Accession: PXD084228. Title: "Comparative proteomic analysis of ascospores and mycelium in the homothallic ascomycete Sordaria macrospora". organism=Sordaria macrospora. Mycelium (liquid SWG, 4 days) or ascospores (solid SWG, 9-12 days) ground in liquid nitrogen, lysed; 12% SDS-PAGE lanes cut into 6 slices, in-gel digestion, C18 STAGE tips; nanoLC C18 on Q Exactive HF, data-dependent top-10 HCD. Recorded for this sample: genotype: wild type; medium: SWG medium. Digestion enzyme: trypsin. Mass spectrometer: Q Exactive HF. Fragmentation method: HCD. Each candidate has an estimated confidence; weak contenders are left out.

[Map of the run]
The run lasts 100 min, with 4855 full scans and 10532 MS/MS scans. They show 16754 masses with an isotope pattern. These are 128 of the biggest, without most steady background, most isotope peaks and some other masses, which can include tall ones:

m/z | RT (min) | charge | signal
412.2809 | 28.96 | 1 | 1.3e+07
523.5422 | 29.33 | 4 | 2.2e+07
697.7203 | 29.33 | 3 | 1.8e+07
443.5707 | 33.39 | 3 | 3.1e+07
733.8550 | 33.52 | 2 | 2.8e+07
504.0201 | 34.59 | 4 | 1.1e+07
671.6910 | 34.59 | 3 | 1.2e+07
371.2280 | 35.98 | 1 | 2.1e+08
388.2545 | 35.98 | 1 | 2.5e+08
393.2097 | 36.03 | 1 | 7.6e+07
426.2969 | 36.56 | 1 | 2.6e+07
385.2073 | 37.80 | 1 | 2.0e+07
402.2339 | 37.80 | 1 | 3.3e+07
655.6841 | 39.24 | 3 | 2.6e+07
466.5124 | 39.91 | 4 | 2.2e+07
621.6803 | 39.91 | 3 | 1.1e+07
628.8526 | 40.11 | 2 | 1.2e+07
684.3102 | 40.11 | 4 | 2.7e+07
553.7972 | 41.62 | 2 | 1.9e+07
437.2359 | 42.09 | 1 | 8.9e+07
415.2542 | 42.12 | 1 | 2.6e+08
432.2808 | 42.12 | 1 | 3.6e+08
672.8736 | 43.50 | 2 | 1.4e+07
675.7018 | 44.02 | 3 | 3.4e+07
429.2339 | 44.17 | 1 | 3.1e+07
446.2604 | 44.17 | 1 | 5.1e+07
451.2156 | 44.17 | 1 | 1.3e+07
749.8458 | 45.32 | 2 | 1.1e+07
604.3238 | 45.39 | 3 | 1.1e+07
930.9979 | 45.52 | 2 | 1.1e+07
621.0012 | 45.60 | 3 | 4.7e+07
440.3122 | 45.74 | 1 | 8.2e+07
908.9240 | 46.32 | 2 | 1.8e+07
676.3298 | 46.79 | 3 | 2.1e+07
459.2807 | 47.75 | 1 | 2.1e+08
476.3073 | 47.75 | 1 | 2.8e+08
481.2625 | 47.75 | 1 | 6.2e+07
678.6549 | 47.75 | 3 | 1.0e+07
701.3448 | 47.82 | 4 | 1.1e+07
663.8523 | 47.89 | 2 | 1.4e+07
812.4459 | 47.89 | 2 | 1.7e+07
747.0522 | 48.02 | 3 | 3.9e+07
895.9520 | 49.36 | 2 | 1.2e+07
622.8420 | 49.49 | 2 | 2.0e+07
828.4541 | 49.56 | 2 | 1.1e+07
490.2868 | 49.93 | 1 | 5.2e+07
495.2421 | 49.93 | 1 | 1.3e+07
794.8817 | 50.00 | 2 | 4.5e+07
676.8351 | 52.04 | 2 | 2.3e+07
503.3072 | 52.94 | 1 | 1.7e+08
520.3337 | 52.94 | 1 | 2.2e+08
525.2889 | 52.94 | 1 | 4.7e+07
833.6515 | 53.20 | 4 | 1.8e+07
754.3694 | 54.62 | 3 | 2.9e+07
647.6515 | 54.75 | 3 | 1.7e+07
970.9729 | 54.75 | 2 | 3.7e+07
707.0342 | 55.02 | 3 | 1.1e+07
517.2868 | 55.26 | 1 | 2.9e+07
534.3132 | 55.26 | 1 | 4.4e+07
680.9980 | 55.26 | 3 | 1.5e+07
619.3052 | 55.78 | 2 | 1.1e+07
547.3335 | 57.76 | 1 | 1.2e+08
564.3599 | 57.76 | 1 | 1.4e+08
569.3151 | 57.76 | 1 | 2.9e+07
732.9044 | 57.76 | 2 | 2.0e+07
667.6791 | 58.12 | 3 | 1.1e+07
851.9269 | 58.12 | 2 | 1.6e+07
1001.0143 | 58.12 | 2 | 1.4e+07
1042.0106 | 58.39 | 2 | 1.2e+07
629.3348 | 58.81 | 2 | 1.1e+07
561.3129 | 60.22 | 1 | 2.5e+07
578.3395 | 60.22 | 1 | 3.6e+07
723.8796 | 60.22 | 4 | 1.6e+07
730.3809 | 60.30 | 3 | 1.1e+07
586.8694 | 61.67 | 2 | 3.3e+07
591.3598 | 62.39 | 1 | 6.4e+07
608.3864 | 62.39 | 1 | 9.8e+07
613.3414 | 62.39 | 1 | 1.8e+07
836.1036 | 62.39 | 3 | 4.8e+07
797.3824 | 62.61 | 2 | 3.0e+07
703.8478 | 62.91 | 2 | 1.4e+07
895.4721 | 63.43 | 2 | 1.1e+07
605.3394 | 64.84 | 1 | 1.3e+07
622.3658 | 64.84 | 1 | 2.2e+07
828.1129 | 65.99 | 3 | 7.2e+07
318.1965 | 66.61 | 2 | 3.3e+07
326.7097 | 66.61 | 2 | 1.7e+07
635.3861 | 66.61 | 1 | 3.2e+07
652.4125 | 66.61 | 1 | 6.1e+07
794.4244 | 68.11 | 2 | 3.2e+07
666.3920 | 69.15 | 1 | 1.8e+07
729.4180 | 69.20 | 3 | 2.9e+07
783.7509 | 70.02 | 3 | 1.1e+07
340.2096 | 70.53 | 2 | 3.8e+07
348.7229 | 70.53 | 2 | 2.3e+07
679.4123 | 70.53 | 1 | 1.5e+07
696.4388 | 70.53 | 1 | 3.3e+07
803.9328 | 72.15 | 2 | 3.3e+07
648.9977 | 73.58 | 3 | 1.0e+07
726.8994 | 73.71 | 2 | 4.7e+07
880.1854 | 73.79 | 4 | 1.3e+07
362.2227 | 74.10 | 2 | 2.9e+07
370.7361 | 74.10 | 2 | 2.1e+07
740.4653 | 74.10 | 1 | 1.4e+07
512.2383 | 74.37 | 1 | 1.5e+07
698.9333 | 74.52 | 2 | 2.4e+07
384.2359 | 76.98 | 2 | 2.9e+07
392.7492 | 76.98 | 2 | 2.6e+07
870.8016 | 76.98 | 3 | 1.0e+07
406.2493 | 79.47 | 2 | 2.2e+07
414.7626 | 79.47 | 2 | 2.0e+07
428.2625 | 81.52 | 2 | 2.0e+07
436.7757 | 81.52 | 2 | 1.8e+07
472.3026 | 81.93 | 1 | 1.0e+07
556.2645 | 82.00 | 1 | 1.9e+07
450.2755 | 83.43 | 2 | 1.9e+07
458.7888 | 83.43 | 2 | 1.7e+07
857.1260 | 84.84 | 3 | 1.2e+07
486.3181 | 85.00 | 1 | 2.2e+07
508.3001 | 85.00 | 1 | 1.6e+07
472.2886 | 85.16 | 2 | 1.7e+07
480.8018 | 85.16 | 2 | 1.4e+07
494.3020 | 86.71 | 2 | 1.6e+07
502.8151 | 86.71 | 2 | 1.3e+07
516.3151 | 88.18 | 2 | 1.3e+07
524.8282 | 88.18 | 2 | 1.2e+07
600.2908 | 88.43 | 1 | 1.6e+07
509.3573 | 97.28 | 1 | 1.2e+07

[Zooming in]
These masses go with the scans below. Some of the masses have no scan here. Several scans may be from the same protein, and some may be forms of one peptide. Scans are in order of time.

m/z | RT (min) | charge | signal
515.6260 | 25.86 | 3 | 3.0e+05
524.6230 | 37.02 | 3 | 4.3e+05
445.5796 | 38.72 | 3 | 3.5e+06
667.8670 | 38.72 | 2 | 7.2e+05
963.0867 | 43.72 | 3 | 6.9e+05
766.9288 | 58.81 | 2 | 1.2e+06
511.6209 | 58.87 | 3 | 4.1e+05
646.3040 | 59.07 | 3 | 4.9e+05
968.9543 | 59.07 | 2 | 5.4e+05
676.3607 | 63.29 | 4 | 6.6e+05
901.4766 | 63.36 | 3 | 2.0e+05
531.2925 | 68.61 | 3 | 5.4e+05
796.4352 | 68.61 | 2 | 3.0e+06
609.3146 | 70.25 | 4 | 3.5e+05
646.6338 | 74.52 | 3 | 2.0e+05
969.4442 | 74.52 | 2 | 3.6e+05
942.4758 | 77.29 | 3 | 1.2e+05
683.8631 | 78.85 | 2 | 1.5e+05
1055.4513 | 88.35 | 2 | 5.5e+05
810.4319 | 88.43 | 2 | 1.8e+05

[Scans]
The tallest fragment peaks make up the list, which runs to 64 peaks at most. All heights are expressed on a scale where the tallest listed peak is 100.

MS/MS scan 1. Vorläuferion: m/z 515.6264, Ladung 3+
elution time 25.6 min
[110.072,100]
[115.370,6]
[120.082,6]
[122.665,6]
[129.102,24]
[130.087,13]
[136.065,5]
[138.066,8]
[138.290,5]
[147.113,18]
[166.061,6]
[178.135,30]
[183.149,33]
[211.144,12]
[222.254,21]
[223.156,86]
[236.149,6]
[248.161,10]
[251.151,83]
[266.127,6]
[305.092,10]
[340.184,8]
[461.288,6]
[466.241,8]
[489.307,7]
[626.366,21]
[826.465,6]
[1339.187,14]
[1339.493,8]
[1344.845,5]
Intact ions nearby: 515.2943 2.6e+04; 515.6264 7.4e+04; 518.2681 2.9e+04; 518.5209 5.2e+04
Annotated peaks: y1+ +K at 147.113; y2+ +T at 248.161; y4+ +QI at 489.307; y5+ +H at 626.366; y7+ +SI at 826.465; b2+ +HL at 251.151; b4+ +PL at 461.288; y1-H2O+ at 129.102; y1-NH3+ at 130.087; y4-H2O++ at 236.149; a2+ at 223.156; int. LP-CO at 183.149; int. LP at 211.144; int. HQ at 266.127; int. QSIH at 466.241; Imm-H at 110.072
Top candidate: HLPLEQSIHQITK at M+1 (99%)

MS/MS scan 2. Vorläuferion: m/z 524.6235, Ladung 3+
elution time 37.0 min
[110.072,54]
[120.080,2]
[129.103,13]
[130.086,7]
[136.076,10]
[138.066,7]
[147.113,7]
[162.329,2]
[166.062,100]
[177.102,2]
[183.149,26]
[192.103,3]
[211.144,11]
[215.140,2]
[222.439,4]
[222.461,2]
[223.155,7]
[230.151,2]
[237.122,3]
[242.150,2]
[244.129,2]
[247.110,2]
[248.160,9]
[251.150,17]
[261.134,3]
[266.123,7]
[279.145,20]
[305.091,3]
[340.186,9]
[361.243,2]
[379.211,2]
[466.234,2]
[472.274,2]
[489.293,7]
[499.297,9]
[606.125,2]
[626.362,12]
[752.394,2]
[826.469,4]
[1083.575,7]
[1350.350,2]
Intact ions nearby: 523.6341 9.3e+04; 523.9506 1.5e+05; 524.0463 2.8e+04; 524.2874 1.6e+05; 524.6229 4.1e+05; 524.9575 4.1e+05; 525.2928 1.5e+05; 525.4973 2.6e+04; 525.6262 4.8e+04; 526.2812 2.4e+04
Annotated peaks: y1+ +K at 147.113; y2+ +T at 248.160; y3+ +I at 361.243; y5+ +HQ at 626.362; y7+ +SI at 826.469; b1+ +[+27.9949]-H at 166.062; b2+ +L at 279.145; y1-H2O+ at 129.103; y1-NH3+ at 130.086; y2-H2O+ at 230.151; y4-NH3+ at 472.274; b2-H2O+ at 261.134; a1+ at 138.066; a2+ at 251.150; int. LP-CO at 183.149; int. LP at 211.144; int. IT at 215.140; int. QI at 242.150; int. HQ at 266.123; int. PLE at 340.186; int. IHQ at 379.211; Imm-H at 110.072
Top candidate: [+27.9949]-HLPLEQSIHQITK (90%)

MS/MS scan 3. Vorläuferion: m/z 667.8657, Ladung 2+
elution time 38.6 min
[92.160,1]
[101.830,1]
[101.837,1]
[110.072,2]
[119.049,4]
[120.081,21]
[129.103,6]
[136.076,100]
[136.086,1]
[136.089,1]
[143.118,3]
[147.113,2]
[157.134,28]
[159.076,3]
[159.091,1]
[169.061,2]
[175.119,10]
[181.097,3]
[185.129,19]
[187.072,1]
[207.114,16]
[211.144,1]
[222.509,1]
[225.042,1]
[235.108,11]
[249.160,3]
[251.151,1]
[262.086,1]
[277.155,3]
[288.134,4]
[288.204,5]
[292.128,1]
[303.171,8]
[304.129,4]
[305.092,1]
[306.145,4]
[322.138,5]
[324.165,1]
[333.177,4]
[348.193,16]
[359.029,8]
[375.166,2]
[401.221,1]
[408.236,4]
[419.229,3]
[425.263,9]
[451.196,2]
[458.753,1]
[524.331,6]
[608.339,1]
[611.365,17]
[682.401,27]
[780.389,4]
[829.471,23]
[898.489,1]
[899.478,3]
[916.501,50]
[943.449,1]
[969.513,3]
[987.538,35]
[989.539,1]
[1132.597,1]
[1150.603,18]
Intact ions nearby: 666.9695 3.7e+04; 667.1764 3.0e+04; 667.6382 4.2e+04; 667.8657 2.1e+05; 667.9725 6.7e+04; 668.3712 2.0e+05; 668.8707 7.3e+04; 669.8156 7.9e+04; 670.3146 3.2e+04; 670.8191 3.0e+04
Annotated peaks: y1+ +R at 175.119; y2+ +L at 288.204; y3+ +H at 425.263; y4+ +V at 524.331; y5+ +S at 611.365; y6+ +A at 682.401; y7+ +F at 829.471; y8+ +S at 916.501; y8++ at 458.753; y9+ +A at 987.538; y10+ +Y at 1150.603; b2+ +AL at 185.129; b3+ +Y at 348.193; b4+ +A at 419.229; y3-NH3+ at 408.236; y8-H2O+ at 898.489; y8-NH3+ at 899.478; y10-H2O+ at 1132.597; b4-H2O+ at 401.221; a2+ at 157.134; int. AS at 159.076; int. YA-CO at 207.114; int. YA at 235.108; int. LY-CO at 249.160; int. HL at 251.151; int. LY at 277.155; int. ASF-H2O at 288.134; int. YAS-H2O at 304.129; int. ASF at 306.145; int. YAS at 322.138; int. SVH at 324.165; Imm-H at 110.072; Imm-F at 120.081; Imm-Y at 136.076
Top candidate: ALYASFASVHLR (99%)

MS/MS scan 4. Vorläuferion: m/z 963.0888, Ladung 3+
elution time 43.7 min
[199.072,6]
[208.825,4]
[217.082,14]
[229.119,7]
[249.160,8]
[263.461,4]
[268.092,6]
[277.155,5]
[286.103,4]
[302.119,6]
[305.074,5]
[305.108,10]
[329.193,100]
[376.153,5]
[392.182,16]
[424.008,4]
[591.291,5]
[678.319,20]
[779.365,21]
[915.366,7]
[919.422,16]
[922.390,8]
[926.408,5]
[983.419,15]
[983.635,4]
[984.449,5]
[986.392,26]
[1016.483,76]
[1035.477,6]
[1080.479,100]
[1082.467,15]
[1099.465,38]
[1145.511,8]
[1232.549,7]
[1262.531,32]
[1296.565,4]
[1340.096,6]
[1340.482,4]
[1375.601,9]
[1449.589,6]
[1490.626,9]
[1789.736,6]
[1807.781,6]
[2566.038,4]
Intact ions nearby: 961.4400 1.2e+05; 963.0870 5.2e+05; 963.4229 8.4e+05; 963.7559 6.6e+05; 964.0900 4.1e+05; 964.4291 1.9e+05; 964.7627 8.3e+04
Annotated peaks: y3+ +GPR at 329.193; y5+ +FD at 591.291; y6+ +S at 678.319; y7+ +T at 779.365; y8+ +M[+15.9949] at 926.408; y9+ +G at 983.419; y10+ +P at 1080.479; y12+ +SE at 1296.565; b2+ +LD at 229.119; b3+ +M[+15.9949] at 376.153; b8+ at 915.366; b9+ +A at 986.392; b10+ +I at 1099.465; b11+ +Y at 1262.531; b12+ +I at 1375.601; b13+ +D at 1490.626; b16+ +TSE at 1807.781; y9-CH4SO+ at 919.422; y10-CH4SO+ at 1016.483; y12-CH4SO+ at 1232.549; b9-CH4SO+ at 922.390; b10-CH4SO+ at 1035.477; b16-H2O+ at 1789.736; int. DT-H2O at 199.072; int. DT at 217.082; int. IY-CO at 249.160; int. IY at 277.155; int. PGM[+15.9949] at 302.119; int. YID at 392.182
Top candidate: LDM[+15.9949]EASDHAIYIDTSEPGM[+15.9949]TSFDGPR (99%)

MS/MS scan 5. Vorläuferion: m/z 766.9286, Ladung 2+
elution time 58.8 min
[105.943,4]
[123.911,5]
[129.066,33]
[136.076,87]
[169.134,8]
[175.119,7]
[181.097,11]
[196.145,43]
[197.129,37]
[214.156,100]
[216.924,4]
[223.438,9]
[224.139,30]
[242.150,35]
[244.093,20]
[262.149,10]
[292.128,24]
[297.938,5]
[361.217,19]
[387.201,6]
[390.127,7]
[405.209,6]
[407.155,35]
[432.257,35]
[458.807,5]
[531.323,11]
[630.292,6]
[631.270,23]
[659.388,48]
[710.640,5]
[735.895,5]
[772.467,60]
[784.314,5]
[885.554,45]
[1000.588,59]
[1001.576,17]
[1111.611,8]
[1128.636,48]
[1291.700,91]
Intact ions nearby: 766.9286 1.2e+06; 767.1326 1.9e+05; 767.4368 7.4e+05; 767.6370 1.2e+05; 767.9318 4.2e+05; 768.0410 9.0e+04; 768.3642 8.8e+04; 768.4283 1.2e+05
Annotated peaks: y1+ +R at 175.119; y2+ +S at 262.149; y3+ +V at 361.217; y4+ +A at 432.257; y5+ +V at 531.323; y6+ +Q at 659.388; y7+ +I at 772.467; y8+ +I at 885.554; y9+ +D at 1000.588; y10+ +Q at 1128.636; y11+ +Y at 1291.700; b2+ +QI at 242.150; b3+ +Y at 405.209; y10-NH3+ at 1111.611; b2-H2O+ at 224.139; b3-H2O+ at 387.201; b5-H2O+ at 630.292; b5-NH3+ at 631.270; a2+ at 214.156; int. QD at 244.093; int. YQ at 292.128; int. YQD at 407.155; Imm-Y at 136.076
Top candidate: QIYQDIIQVAVSR (99%)

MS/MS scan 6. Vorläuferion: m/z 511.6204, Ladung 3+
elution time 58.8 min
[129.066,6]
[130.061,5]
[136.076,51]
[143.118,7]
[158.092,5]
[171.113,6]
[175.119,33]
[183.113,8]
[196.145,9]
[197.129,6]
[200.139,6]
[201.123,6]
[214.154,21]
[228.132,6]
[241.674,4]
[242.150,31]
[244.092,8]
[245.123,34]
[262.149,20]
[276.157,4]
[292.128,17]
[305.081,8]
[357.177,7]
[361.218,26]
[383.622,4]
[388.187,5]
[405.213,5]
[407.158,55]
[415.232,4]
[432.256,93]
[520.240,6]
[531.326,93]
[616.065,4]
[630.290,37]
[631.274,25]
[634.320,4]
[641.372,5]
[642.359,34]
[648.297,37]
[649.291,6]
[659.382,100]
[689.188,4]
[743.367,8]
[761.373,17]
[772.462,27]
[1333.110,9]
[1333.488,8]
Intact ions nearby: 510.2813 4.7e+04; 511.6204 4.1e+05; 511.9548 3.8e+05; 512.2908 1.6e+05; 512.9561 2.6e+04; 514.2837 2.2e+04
The same neutral mass as scan 5, at another charge and at about the same time. The peaks in common include that scan's b3+, y1+, y2+, y3+, y4+, y5+, y6+ and y7+.
Annotated peaks: y1+ +R at 175.119; y2+ +S at 262.149; y3+ +V at 361.218; y4+ +A at 432.256; y5+ +V at 531.326; y6+ +Q at 659.382; y7+ +I at 772.462; b2+ +QI at 242.150; b3+ +Y at 405.213; b5+ +QD at 648.297; b6+ +I at 761.373; y1-NH3+ at 158.092; y2-NH3+ at 245.123; y4-NH3+ at 415.232; y6-H2O+ at 641.372; y6-NH3+ at 642.359; b3-NH3+ at 388.187; b5-H2O+ at 630.290; b5-NH3+ at 631.274; b6-H2O+ at 743.367; a2+ at 214.154; int. VA-CO at 143.118; int. VA at 171.113; int. QV-CO at 200.139; int. QV at 228.132; int. QD at 244.092; int. YQ at 292.128; int. QDI at 357.177; int. YQD at 407.158; int. IYQD at 520.240; Imm-Y at 136.076
Top candidate: QIYQDIIQVAVSR (99%)

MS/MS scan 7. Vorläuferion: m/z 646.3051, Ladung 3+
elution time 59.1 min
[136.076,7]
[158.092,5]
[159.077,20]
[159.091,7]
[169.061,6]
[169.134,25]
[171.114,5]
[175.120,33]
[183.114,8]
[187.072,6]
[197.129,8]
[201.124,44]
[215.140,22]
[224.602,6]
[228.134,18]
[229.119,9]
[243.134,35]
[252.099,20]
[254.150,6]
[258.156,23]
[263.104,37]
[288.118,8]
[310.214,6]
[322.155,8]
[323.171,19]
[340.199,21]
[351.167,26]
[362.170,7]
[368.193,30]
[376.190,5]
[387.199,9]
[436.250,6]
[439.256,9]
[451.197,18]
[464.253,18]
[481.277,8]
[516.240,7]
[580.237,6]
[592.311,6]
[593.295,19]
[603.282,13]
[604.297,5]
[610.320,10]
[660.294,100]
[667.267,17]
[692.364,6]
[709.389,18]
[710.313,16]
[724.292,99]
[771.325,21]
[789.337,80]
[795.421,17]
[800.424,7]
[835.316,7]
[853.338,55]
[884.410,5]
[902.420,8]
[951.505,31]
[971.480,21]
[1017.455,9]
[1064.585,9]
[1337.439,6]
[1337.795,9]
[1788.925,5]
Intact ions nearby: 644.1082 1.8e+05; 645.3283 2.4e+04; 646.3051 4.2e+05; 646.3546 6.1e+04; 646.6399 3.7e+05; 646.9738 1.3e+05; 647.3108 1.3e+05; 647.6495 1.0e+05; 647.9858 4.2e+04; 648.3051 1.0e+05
Annotated peaks: y1+ +R at 175.120; y2+ +M[+15.9949] at 322.155; y3+ +E at 451.197; y4+ +E at 580.237; y5+ +S at 667.267; y6+ +G at 724.292; y7+ +E at 853.338; b4+ at 368.193; b5+ +I at 481.277; b6+ +E at 610.320; b7+ +V at 709.389; b9+ +FD at 971.480; y1-NH3+ at 158.092; y2-CH4SO+ at 258.156; y3-CH4SO+ at 387.199; y4-CH4SO+ at 516.240; y6-CH4SO+ at 660.294; y7-CH4SO+ at 789.337; y8-CH4SO+ at 902.420; y9-CH4SO+ at 1017.455; b3-NH3+ at 252.099; b4-NH3+ at 351.167; b5-NH3+ at 464.253; b6-H2O+ at 592.311; b6-NH3+ at 593.295; b7-NH3+ at 692.364; a4+ at 340.199; int. GPV at 254.150; int. PVI at 310.214; int. VFD at 362.170; int. PVIE at 439.256
Top candidate: NGPVIEVFDIEGSEEM[+15.9949]R (99%)

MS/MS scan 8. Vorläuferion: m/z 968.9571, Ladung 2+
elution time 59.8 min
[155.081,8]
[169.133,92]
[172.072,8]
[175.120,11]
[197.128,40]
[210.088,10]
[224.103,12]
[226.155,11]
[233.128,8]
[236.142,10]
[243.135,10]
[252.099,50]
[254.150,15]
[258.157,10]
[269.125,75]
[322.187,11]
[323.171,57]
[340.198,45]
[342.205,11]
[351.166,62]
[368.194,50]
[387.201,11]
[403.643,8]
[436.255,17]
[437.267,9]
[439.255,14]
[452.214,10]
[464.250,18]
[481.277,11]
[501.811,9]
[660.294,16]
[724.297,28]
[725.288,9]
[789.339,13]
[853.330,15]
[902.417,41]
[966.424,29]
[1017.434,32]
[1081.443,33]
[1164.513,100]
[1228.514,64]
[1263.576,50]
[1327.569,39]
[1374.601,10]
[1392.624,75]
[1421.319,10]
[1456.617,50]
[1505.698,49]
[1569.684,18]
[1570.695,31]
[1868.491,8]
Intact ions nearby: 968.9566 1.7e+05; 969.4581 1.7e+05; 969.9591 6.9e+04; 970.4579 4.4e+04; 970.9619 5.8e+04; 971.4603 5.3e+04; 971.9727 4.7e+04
Same neutral mass as scan 7, at another charge. Shared peaks include that scan's b4+, b5+, y1+, y6+ and y7+.
Annotated peaks: y1+ +R at 175.120; y6+ at 724.297; y7+ +E at 853.330; y8+ +I at 966.424; y9+ +D at 1081.443; y10+ +F at 1228.514; y11+ +V at 1327.569; y12+ +E at 1456.617; y13+ +I at 1569.684; b2+ +NG at 172.072; b3+ +P at 269.125; b4+ +V at 368.194; b5+ +I at 481.277; y2-CH4SO+ at 258.157; y3-CH4SO+ at 387.201; y6-CH4SO+ at 660.294; y7-CH4SO+ at 789.339; y8-CH4SO+ at 902.417; y10-CH4SO+ at 1164.513; y11-CH4SO+ at 1263.576; y12-CH4SO+ at 1392.624; b3-NH3+ at 252.099; b4-NH3+ at 351.166; b5-NH3+ at 464.250; a4+ at 340.198; int. GPV at 254.150; int. VIE at 342.205; int. PVIE at 439.255; y13+ isotope at 1570.695
Top candidate: NGPVIEVFDIEGSEEM[+15.9949]R (99%)

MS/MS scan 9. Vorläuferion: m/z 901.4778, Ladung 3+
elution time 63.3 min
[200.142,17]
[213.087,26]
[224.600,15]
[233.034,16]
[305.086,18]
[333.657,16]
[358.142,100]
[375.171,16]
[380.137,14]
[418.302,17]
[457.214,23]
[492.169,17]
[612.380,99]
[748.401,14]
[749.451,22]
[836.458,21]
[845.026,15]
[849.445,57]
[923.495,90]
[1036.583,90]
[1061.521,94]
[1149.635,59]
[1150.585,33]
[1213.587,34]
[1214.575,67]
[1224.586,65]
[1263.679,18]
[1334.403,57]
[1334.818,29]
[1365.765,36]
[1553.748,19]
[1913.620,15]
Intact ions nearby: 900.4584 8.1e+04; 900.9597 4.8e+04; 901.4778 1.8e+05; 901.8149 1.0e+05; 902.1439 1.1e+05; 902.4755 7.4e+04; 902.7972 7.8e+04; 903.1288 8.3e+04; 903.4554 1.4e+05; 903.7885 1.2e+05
Annotated peaks: y5+ at 612.380; y6+ +H at 749.451; y7+ +S at 836.458; y8+ +S at 923.495; y9+ +I at 1036.583; y12+ +SEI at 1365.765; b6+ at 748.401; b7+ +T at 849.445; b9+ +PD at 1061.521; b10+ +Y at 1224.586; b13+ +ISE at 1553.748; int. PD at 213.087
Top candidate: LRTETFTPDYISEIISSHPQLVR (99%)

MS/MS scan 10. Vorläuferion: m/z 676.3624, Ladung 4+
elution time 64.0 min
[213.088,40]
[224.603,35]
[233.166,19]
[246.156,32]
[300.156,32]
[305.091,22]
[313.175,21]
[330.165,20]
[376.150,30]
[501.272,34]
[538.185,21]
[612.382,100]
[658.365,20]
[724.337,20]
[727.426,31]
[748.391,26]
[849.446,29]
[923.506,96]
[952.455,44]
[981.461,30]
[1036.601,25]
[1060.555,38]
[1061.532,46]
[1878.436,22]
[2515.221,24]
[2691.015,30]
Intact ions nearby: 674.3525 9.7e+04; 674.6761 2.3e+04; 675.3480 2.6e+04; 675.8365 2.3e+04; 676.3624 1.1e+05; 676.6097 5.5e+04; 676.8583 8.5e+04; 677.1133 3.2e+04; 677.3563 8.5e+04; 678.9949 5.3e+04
Same neutral mass as scan 9, in a different charge state. The peaks in common include that scan's b6+, b7+, b9+, y5+, y8+ and y9+.
Annotated peaks: y5+ at 612.382; y8+ +SSH at 923.506; y9+ +I at 1036.601; b6+ at 748.391; b7+ +T at 849.446; b9+ +PD at 1061.532; int. ISE at 330.165; int. PDY at 376.150
Top candidate: LRTETFTPDYISEIISSHPQLVR (90%)

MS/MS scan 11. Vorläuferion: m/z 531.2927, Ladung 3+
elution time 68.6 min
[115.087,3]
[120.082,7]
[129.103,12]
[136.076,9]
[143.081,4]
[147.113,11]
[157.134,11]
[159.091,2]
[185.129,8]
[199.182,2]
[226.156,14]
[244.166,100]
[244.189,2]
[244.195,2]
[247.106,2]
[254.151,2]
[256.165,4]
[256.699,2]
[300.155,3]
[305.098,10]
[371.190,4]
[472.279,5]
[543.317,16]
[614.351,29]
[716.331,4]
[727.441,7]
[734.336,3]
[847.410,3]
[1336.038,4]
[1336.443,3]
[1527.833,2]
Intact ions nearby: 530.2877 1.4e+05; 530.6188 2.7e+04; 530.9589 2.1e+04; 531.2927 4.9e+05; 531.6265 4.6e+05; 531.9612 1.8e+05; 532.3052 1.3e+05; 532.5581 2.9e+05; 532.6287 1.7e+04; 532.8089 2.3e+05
Annotated peaks: y1+ +K at 147.113; y2+ +P at 244.166; y4+ +LD at 472.279; y5+ +A at 543.317; y6+ +A at 614.351; y7+ +I at 727.441; y1-H2O+ at 129.103; y2-H2O+ at 226.156; b3-H2O+ at 254.151; b7-H2O+ at 734.336; int. AA-CO at 115.087; int. AA at 143.081; int. IA-CO at 157.134; int. IA at 185.129; int. IAA at 256.165; int. ALD at 300.155; Imm-Y at 136.076
Top candidate: LGTEYTSLIAALDPK (90%)

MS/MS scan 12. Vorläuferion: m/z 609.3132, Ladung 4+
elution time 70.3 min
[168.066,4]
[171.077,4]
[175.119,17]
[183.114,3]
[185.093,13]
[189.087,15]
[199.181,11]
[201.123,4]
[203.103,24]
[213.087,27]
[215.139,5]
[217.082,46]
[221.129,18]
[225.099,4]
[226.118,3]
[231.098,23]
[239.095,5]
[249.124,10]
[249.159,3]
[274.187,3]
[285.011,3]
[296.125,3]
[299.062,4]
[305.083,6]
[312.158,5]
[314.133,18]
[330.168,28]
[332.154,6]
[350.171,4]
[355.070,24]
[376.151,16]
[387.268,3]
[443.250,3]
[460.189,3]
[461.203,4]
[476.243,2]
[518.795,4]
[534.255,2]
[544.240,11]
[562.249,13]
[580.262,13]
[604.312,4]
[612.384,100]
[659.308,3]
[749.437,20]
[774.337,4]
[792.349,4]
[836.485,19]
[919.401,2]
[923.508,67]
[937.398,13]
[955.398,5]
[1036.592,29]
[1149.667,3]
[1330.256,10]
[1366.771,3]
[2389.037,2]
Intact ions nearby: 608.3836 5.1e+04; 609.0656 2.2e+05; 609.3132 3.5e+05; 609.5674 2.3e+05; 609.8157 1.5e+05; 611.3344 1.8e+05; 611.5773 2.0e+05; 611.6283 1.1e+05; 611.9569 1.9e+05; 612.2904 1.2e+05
Annotated peaks: y1+ +R at 175.119; y2+ +V at 274.187; y3+ +L at 387.268; y5+ +PQ at 612.384; y6+ +H at 749.437; y7+ +S at 836.485; y8+ +S at 923.508; y9+ +I at 1036.592; y9++ at 518.795; y10+ +I at 1149.667; b2+ +TE at 231.098; b5+ +TFT at 580.262; b7+ +PD at 792.349; b8+ +Y at 955.398; b2-H2O+ at 213.087; b3-H2O+ at 314.133; b4-H2O+ at 461.203; b5-H2O+ at 562.249; b6-H2O+ at 659.308; b7-H2O+ at 774.337; b8-H2O+ at 937.398; a2+ at 203.103; int. IS-H2O at 183.114; int. SE-CO at 189.087; int. IS at 201.123; int. SE at 217.082; int. TF-CO at 221.129; int. SH at 225.099; int. PQ at 226.118; int. TF at 249.124; int. ISE-H2O at 312.158; int. ISE at 330.168; int. TFT at 350.171; int. PDY at 376.151; int. ISEI at 443.250
Top candidate: TETFTPDYISEIISSHPQLVR at M+1 (99%)

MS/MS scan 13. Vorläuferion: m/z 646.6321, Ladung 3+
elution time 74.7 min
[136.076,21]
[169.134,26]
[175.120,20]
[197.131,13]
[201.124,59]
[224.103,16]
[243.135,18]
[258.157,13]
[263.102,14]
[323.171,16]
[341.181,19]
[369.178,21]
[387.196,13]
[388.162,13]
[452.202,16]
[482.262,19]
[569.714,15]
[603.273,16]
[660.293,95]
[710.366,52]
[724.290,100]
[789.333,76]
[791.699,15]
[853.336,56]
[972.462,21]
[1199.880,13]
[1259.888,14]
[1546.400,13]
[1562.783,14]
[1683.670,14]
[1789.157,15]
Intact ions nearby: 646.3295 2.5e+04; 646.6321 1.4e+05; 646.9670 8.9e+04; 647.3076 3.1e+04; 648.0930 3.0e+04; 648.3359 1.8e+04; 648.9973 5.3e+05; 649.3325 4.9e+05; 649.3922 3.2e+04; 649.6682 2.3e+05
Against scan 8, this peptide measures about 0.97 Da heavier. Recurring here: that scan's y1+, y6+ and y7+. Moved by the same mass: that scan's b4+ to 369.178, b5+ to 482.262.
Annotated peaks: y1+ +R at 175.120; y6+ at 724.290; y7+ +E at 853.336; b4+ at 369.178; b5+ +I at 482.262; b7+ +EV at 710.366; b9+ +FD at 972.462; y2-CH4SO+ at 258.157; y3-CH4SO+ at 387.196; y5-CH4SO+ at 603.273; y6-CH4SO+ at 660.293; y7-CH4SO+ at 789.333; a4+ at 341.181
Top candidate: N[+0.9840]GPVIEVFDIEGSEEM[+15.9949]R (85%); something else (15%)

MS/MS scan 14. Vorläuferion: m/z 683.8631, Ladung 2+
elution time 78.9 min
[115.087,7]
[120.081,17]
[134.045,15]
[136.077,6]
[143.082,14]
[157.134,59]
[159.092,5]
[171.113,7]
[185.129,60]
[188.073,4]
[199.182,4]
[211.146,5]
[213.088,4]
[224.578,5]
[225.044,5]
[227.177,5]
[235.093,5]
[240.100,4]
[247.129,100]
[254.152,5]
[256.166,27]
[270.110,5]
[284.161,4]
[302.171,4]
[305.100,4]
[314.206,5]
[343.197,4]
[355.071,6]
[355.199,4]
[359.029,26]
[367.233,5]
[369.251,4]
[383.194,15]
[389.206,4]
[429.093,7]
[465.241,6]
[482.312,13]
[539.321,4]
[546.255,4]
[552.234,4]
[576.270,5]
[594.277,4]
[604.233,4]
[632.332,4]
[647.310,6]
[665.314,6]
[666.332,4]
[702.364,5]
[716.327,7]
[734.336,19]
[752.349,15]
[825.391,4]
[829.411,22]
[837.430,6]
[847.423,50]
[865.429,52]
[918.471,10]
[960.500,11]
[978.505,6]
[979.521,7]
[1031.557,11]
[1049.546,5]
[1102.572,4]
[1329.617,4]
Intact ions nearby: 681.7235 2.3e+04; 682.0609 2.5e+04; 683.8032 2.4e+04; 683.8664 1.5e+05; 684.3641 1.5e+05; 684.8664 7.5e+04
Annotated peaks: y1+ +D at 134.045; y2+ +L at 247.129; y4+ +AA at 389.206; b2+ +LG at 171.113; b6+ at 665.314; b7+ +S at 752.349; b8+ +L at 865.429; b9+ +I at 978.505; b10+ +A at 1049.546; b3-H2O+ at 254.152; b4-H2O+ at 383.194; b5-H2O+ at 546.255; b6-H2O+ at 647.310; b7-H2O+ at 734.336; b8-H2O+ at 847.423; b9-H2O+ at 960.500; b10-H2O+ at 1031.557; b11-H2O+ at 1102.572; int. AA-CO at 115.087; int. AA at 143.082; int. IA-CO at 157.134; int. IA at 185.129; int. LI-CO at 199.182; int. LI at 227.177; int. IAA at 256.166; int. TSL-H2O at 284.161; int. TSL at 302.171; int. SLI at 314.206; int. LIAA at 369.251; Imm-Y at 136.077
Top candidate: LGTEYTSLIAALD (99%)

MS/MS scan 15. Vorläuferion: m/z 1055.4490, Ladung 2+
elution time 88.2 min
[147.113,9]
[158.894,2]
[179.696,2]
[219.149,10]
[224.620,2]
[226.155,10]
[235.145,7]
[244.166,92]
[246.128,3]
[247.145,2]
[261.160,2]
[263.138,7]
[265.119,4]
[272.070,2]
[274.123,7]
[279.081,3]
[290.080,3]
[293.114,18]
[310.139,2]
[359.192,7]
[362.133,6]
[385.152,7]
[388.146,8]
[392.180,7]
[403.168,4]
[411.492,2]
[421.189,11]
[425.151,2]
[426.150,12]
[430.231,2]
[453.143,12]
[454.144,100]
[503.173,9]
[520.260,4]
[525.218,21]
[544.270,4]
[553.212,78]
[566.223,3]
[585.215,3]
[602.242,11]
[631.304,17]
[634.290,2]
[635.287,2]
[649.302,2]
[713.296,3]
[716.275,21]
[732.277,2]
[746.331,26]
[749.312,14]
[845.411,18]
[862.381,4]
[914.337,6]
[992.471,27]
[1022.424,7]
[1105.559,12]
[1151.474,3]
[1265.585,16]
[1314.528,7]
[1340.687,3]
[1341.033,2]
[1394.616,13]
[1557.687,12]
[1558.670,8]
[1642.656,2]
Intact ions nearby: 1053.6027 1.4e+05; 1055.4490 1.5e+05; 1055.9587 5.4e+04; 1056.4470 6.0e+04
Annotated peaks: y1+ +K at 147.113; y2+ +P at 244.166; y3+ +D at 359.192; y4+ +A at 430.231; y5+ +N at 544.270; y6+ +S at 631.304; y7+ +D at 746.331; y8+ +V at 845.411; y9+ +F at 992.471; y10+ +L at 1105.559; y11+ +C[+57.0215] at 1265.585; y12+ +E at 1394.616; y13+ +Y at 1557.687; b3+ +C[+39.9949]YF at 454.144; b4+ +V at 553.212; b5+ +Y at 716.275; y2-H2O+ at 226.155; a2+ at 279.081; a3+ at 426.150; a4+ at 525.218; int. FV-CO at 219.149; int. VY-CO at 235.145; int. C[+57.0215]L-CO at 246.128; int. FV at 247.145; int. LF at 261.160; int. VY at 263.138; int. YE-CO at 265.119; int. EC[+57.0215]-H2O at 272.070; int. C[+57.0215]L at 274.123; int. EC[+57.0215] at 290.080; int. YE at 293.114; int. EC[+57.0215]L-H2O at 385.152; int. DSNA at 388.146; int. VYE at 392.180; int. EC[+57.0215]L at 403.168; int. C[+57.0215]LF at 421.189; int. YEC[+57.0215] at 453.143; int. C[+57.0215]LFV at 520.260
Top candidate: C[+39.9949]YFVYEC[+57.0215]LFVDSNADPK (70%); something else (30%)

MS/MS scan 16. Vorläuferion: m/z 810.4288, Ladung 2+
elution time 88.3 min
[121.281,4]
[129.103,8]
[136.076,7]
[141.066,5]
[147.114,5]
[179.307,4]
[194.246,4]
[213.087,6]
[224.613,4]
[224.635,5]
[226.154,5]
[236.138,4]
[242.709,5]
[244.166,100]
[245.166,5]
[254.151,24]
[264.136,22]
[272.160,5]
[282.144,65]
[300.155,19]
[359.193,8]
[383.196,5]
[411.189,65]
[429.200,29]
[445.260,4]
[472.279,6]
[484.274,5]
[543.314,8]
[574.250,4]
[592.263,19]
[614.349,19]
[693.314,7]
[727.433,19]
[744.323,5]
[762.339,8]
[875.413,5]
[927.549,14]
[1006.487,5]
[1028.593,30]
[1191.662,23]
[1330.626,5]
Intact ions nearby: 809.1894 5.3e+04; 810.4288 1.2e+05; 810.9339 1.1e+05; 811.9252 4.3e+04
Relative to scan 11, the neutral mass is about 27.99 Da heavier. Recurring here: that scan's y1+, y2+, y4+, y5+, y6+ and y7+.
Annotated peaks: y1+ +K at 147.114; y2+ +P at 244.166; y3+ +D at 359.193; y4+ +L at 472.279; y5+ +A at 543.314; y6+ +A at 614.349; y7+ +I at 727.433; y9+ +SL at 927.549; y10+ +T at 1028.593; y11+ +Y at 1191.662; b3+ +[+27.9949]-LGT at 300.155; b4+ +E at 429.200; b5+ +Y at 592.263; b6+ +T at 693.314; y1-H2O+ at 129.103; y2-H2O+ at 226.154; b3-H2O+ at 282.144; b4-H2O+ at 411.189; b5-H2O+ at 574.250; b7-H2O+ at 762.339; b8-H2O+ at 875.413; a3+ at 272.160; int. DP at 213.087; Imm-Y at 136.076
Top candidate: [+27.9949]-LGTEYTSLIAALDPK (90%)

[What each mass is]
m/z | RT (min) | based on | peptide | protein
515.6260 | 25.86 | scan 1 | HLPLEQSIHQITK at M+1 | NAD-specific glutamate dehydrogenase (A0A8S8ZTD9)
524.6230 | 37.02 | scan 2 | [+27.9949]-HLPLEQSIHQITK | NAD-specific glutamate dehydrogenase (A0A8S8ZTD9)
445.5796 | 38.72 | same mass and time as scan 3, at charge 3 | ALYASFASVHLR | NAD-specific glutamate dehydrogenase (A0A8S8ZTD9)
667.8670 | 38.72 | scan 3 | ALYASFASVHLR | NAD-specific glutamate dehydrogenase (A0A8S8ZTD9)
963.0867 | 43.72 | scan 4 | LDM[+15.9949]EASDHAIYIDTSEPGM[+15.9949]TSFDGPR | NAD-specific glutamate dehydrogenase (A0A8S8ZTD9)
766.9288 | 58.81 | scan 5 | QIYQDIIQVAVSR | NAD-specific glutamate dehydrogenase (A0A8S8ZTD9)
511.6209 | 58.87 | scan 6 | QIYQDIIQVAVSR | NAD-specific glutamate dehydrogenase (A0A8S8ZTD9)
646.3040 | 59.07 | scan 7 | NGPVIEVFDIEGSEEM[+15.9949]R | NAD-specific glutamate dehydrogenase (A0A8S8ZTD9)
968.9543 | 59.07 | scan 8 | NGPVIEVFDIEGSEEM[+15.9949]R | NAD-specific glutamate dehydrogenase (A0A8S8ZTD9)
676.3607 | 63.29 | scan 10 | LRTETFTPDYISEIISSHPQLVR | NAD-specific glutamate dehydrogenase (A0A8S8ZTD9)
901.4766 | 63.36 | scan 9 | LRTETFTPDYISEIISSHPQLVR | NAD-specific glutamate dehydrogenase (A0A8S8ZTD9)
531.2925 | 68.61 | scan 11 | LGTEYTSLIAALDPK | NAD-specific glutamate dehydrogenase (A0A8S8ZTD9)
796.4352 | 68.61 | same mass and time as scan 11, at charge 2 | LGTEYTSLIAALDPK | NAD-specific glutamate dehydrogenase (A0A8S8ZTD9)
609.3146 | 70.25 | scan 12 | TETFTPDYISEIISSHPQLVR at M+1 | NAD-specific glutamate dehydrogenase (A0A8S8ZTD9)
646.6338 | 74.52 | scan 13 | N[+0.9840]GPVIEVFDIEGSEEM[+15.9949]R | NAD-specific glutamate dehydrogenase (A0A8S8ZTD9)
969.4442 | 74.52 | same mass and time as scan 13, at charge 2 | N[+0.9840]GPVIEVFDIEGSEEM[+15.9949]R | NAD-specific glutamate dehydrogenase (A0A8S8ZTD9)
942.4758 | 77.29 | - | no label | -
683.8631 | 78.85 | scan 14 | LGTEYTSLIAALD | NAD-specific glutamate dehydrogenase (A0A8S8ZTD9)
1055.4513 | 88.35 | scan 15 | C[+39.9949]YFVYEC[+57.0215]LFVDSNADPK (uncertain) | NAD-specific glutamate dehydrogenase (A0A8S8ZTD9), if the peptide is right
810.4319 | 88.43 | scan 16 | [+27.9949]-LGTEYTSLIAALDPK | NAD-specific glutamate dehydrogenase (A0A8S8ZTD9)

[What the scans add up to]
- Scans 1, 2, 3, 4, 5, 6, 7, 8, 9, 10, 11, 12, 13, 14 and 16: 9 peptides of NAD-specific glutamate dehydrogenase (SMACR_01896, A0A8S8ZTD9). These scans cover residues 176-201, 281-310, 367-379, 423-437 and 452-486 of its 1092 residues. Scan 15 may belong here too.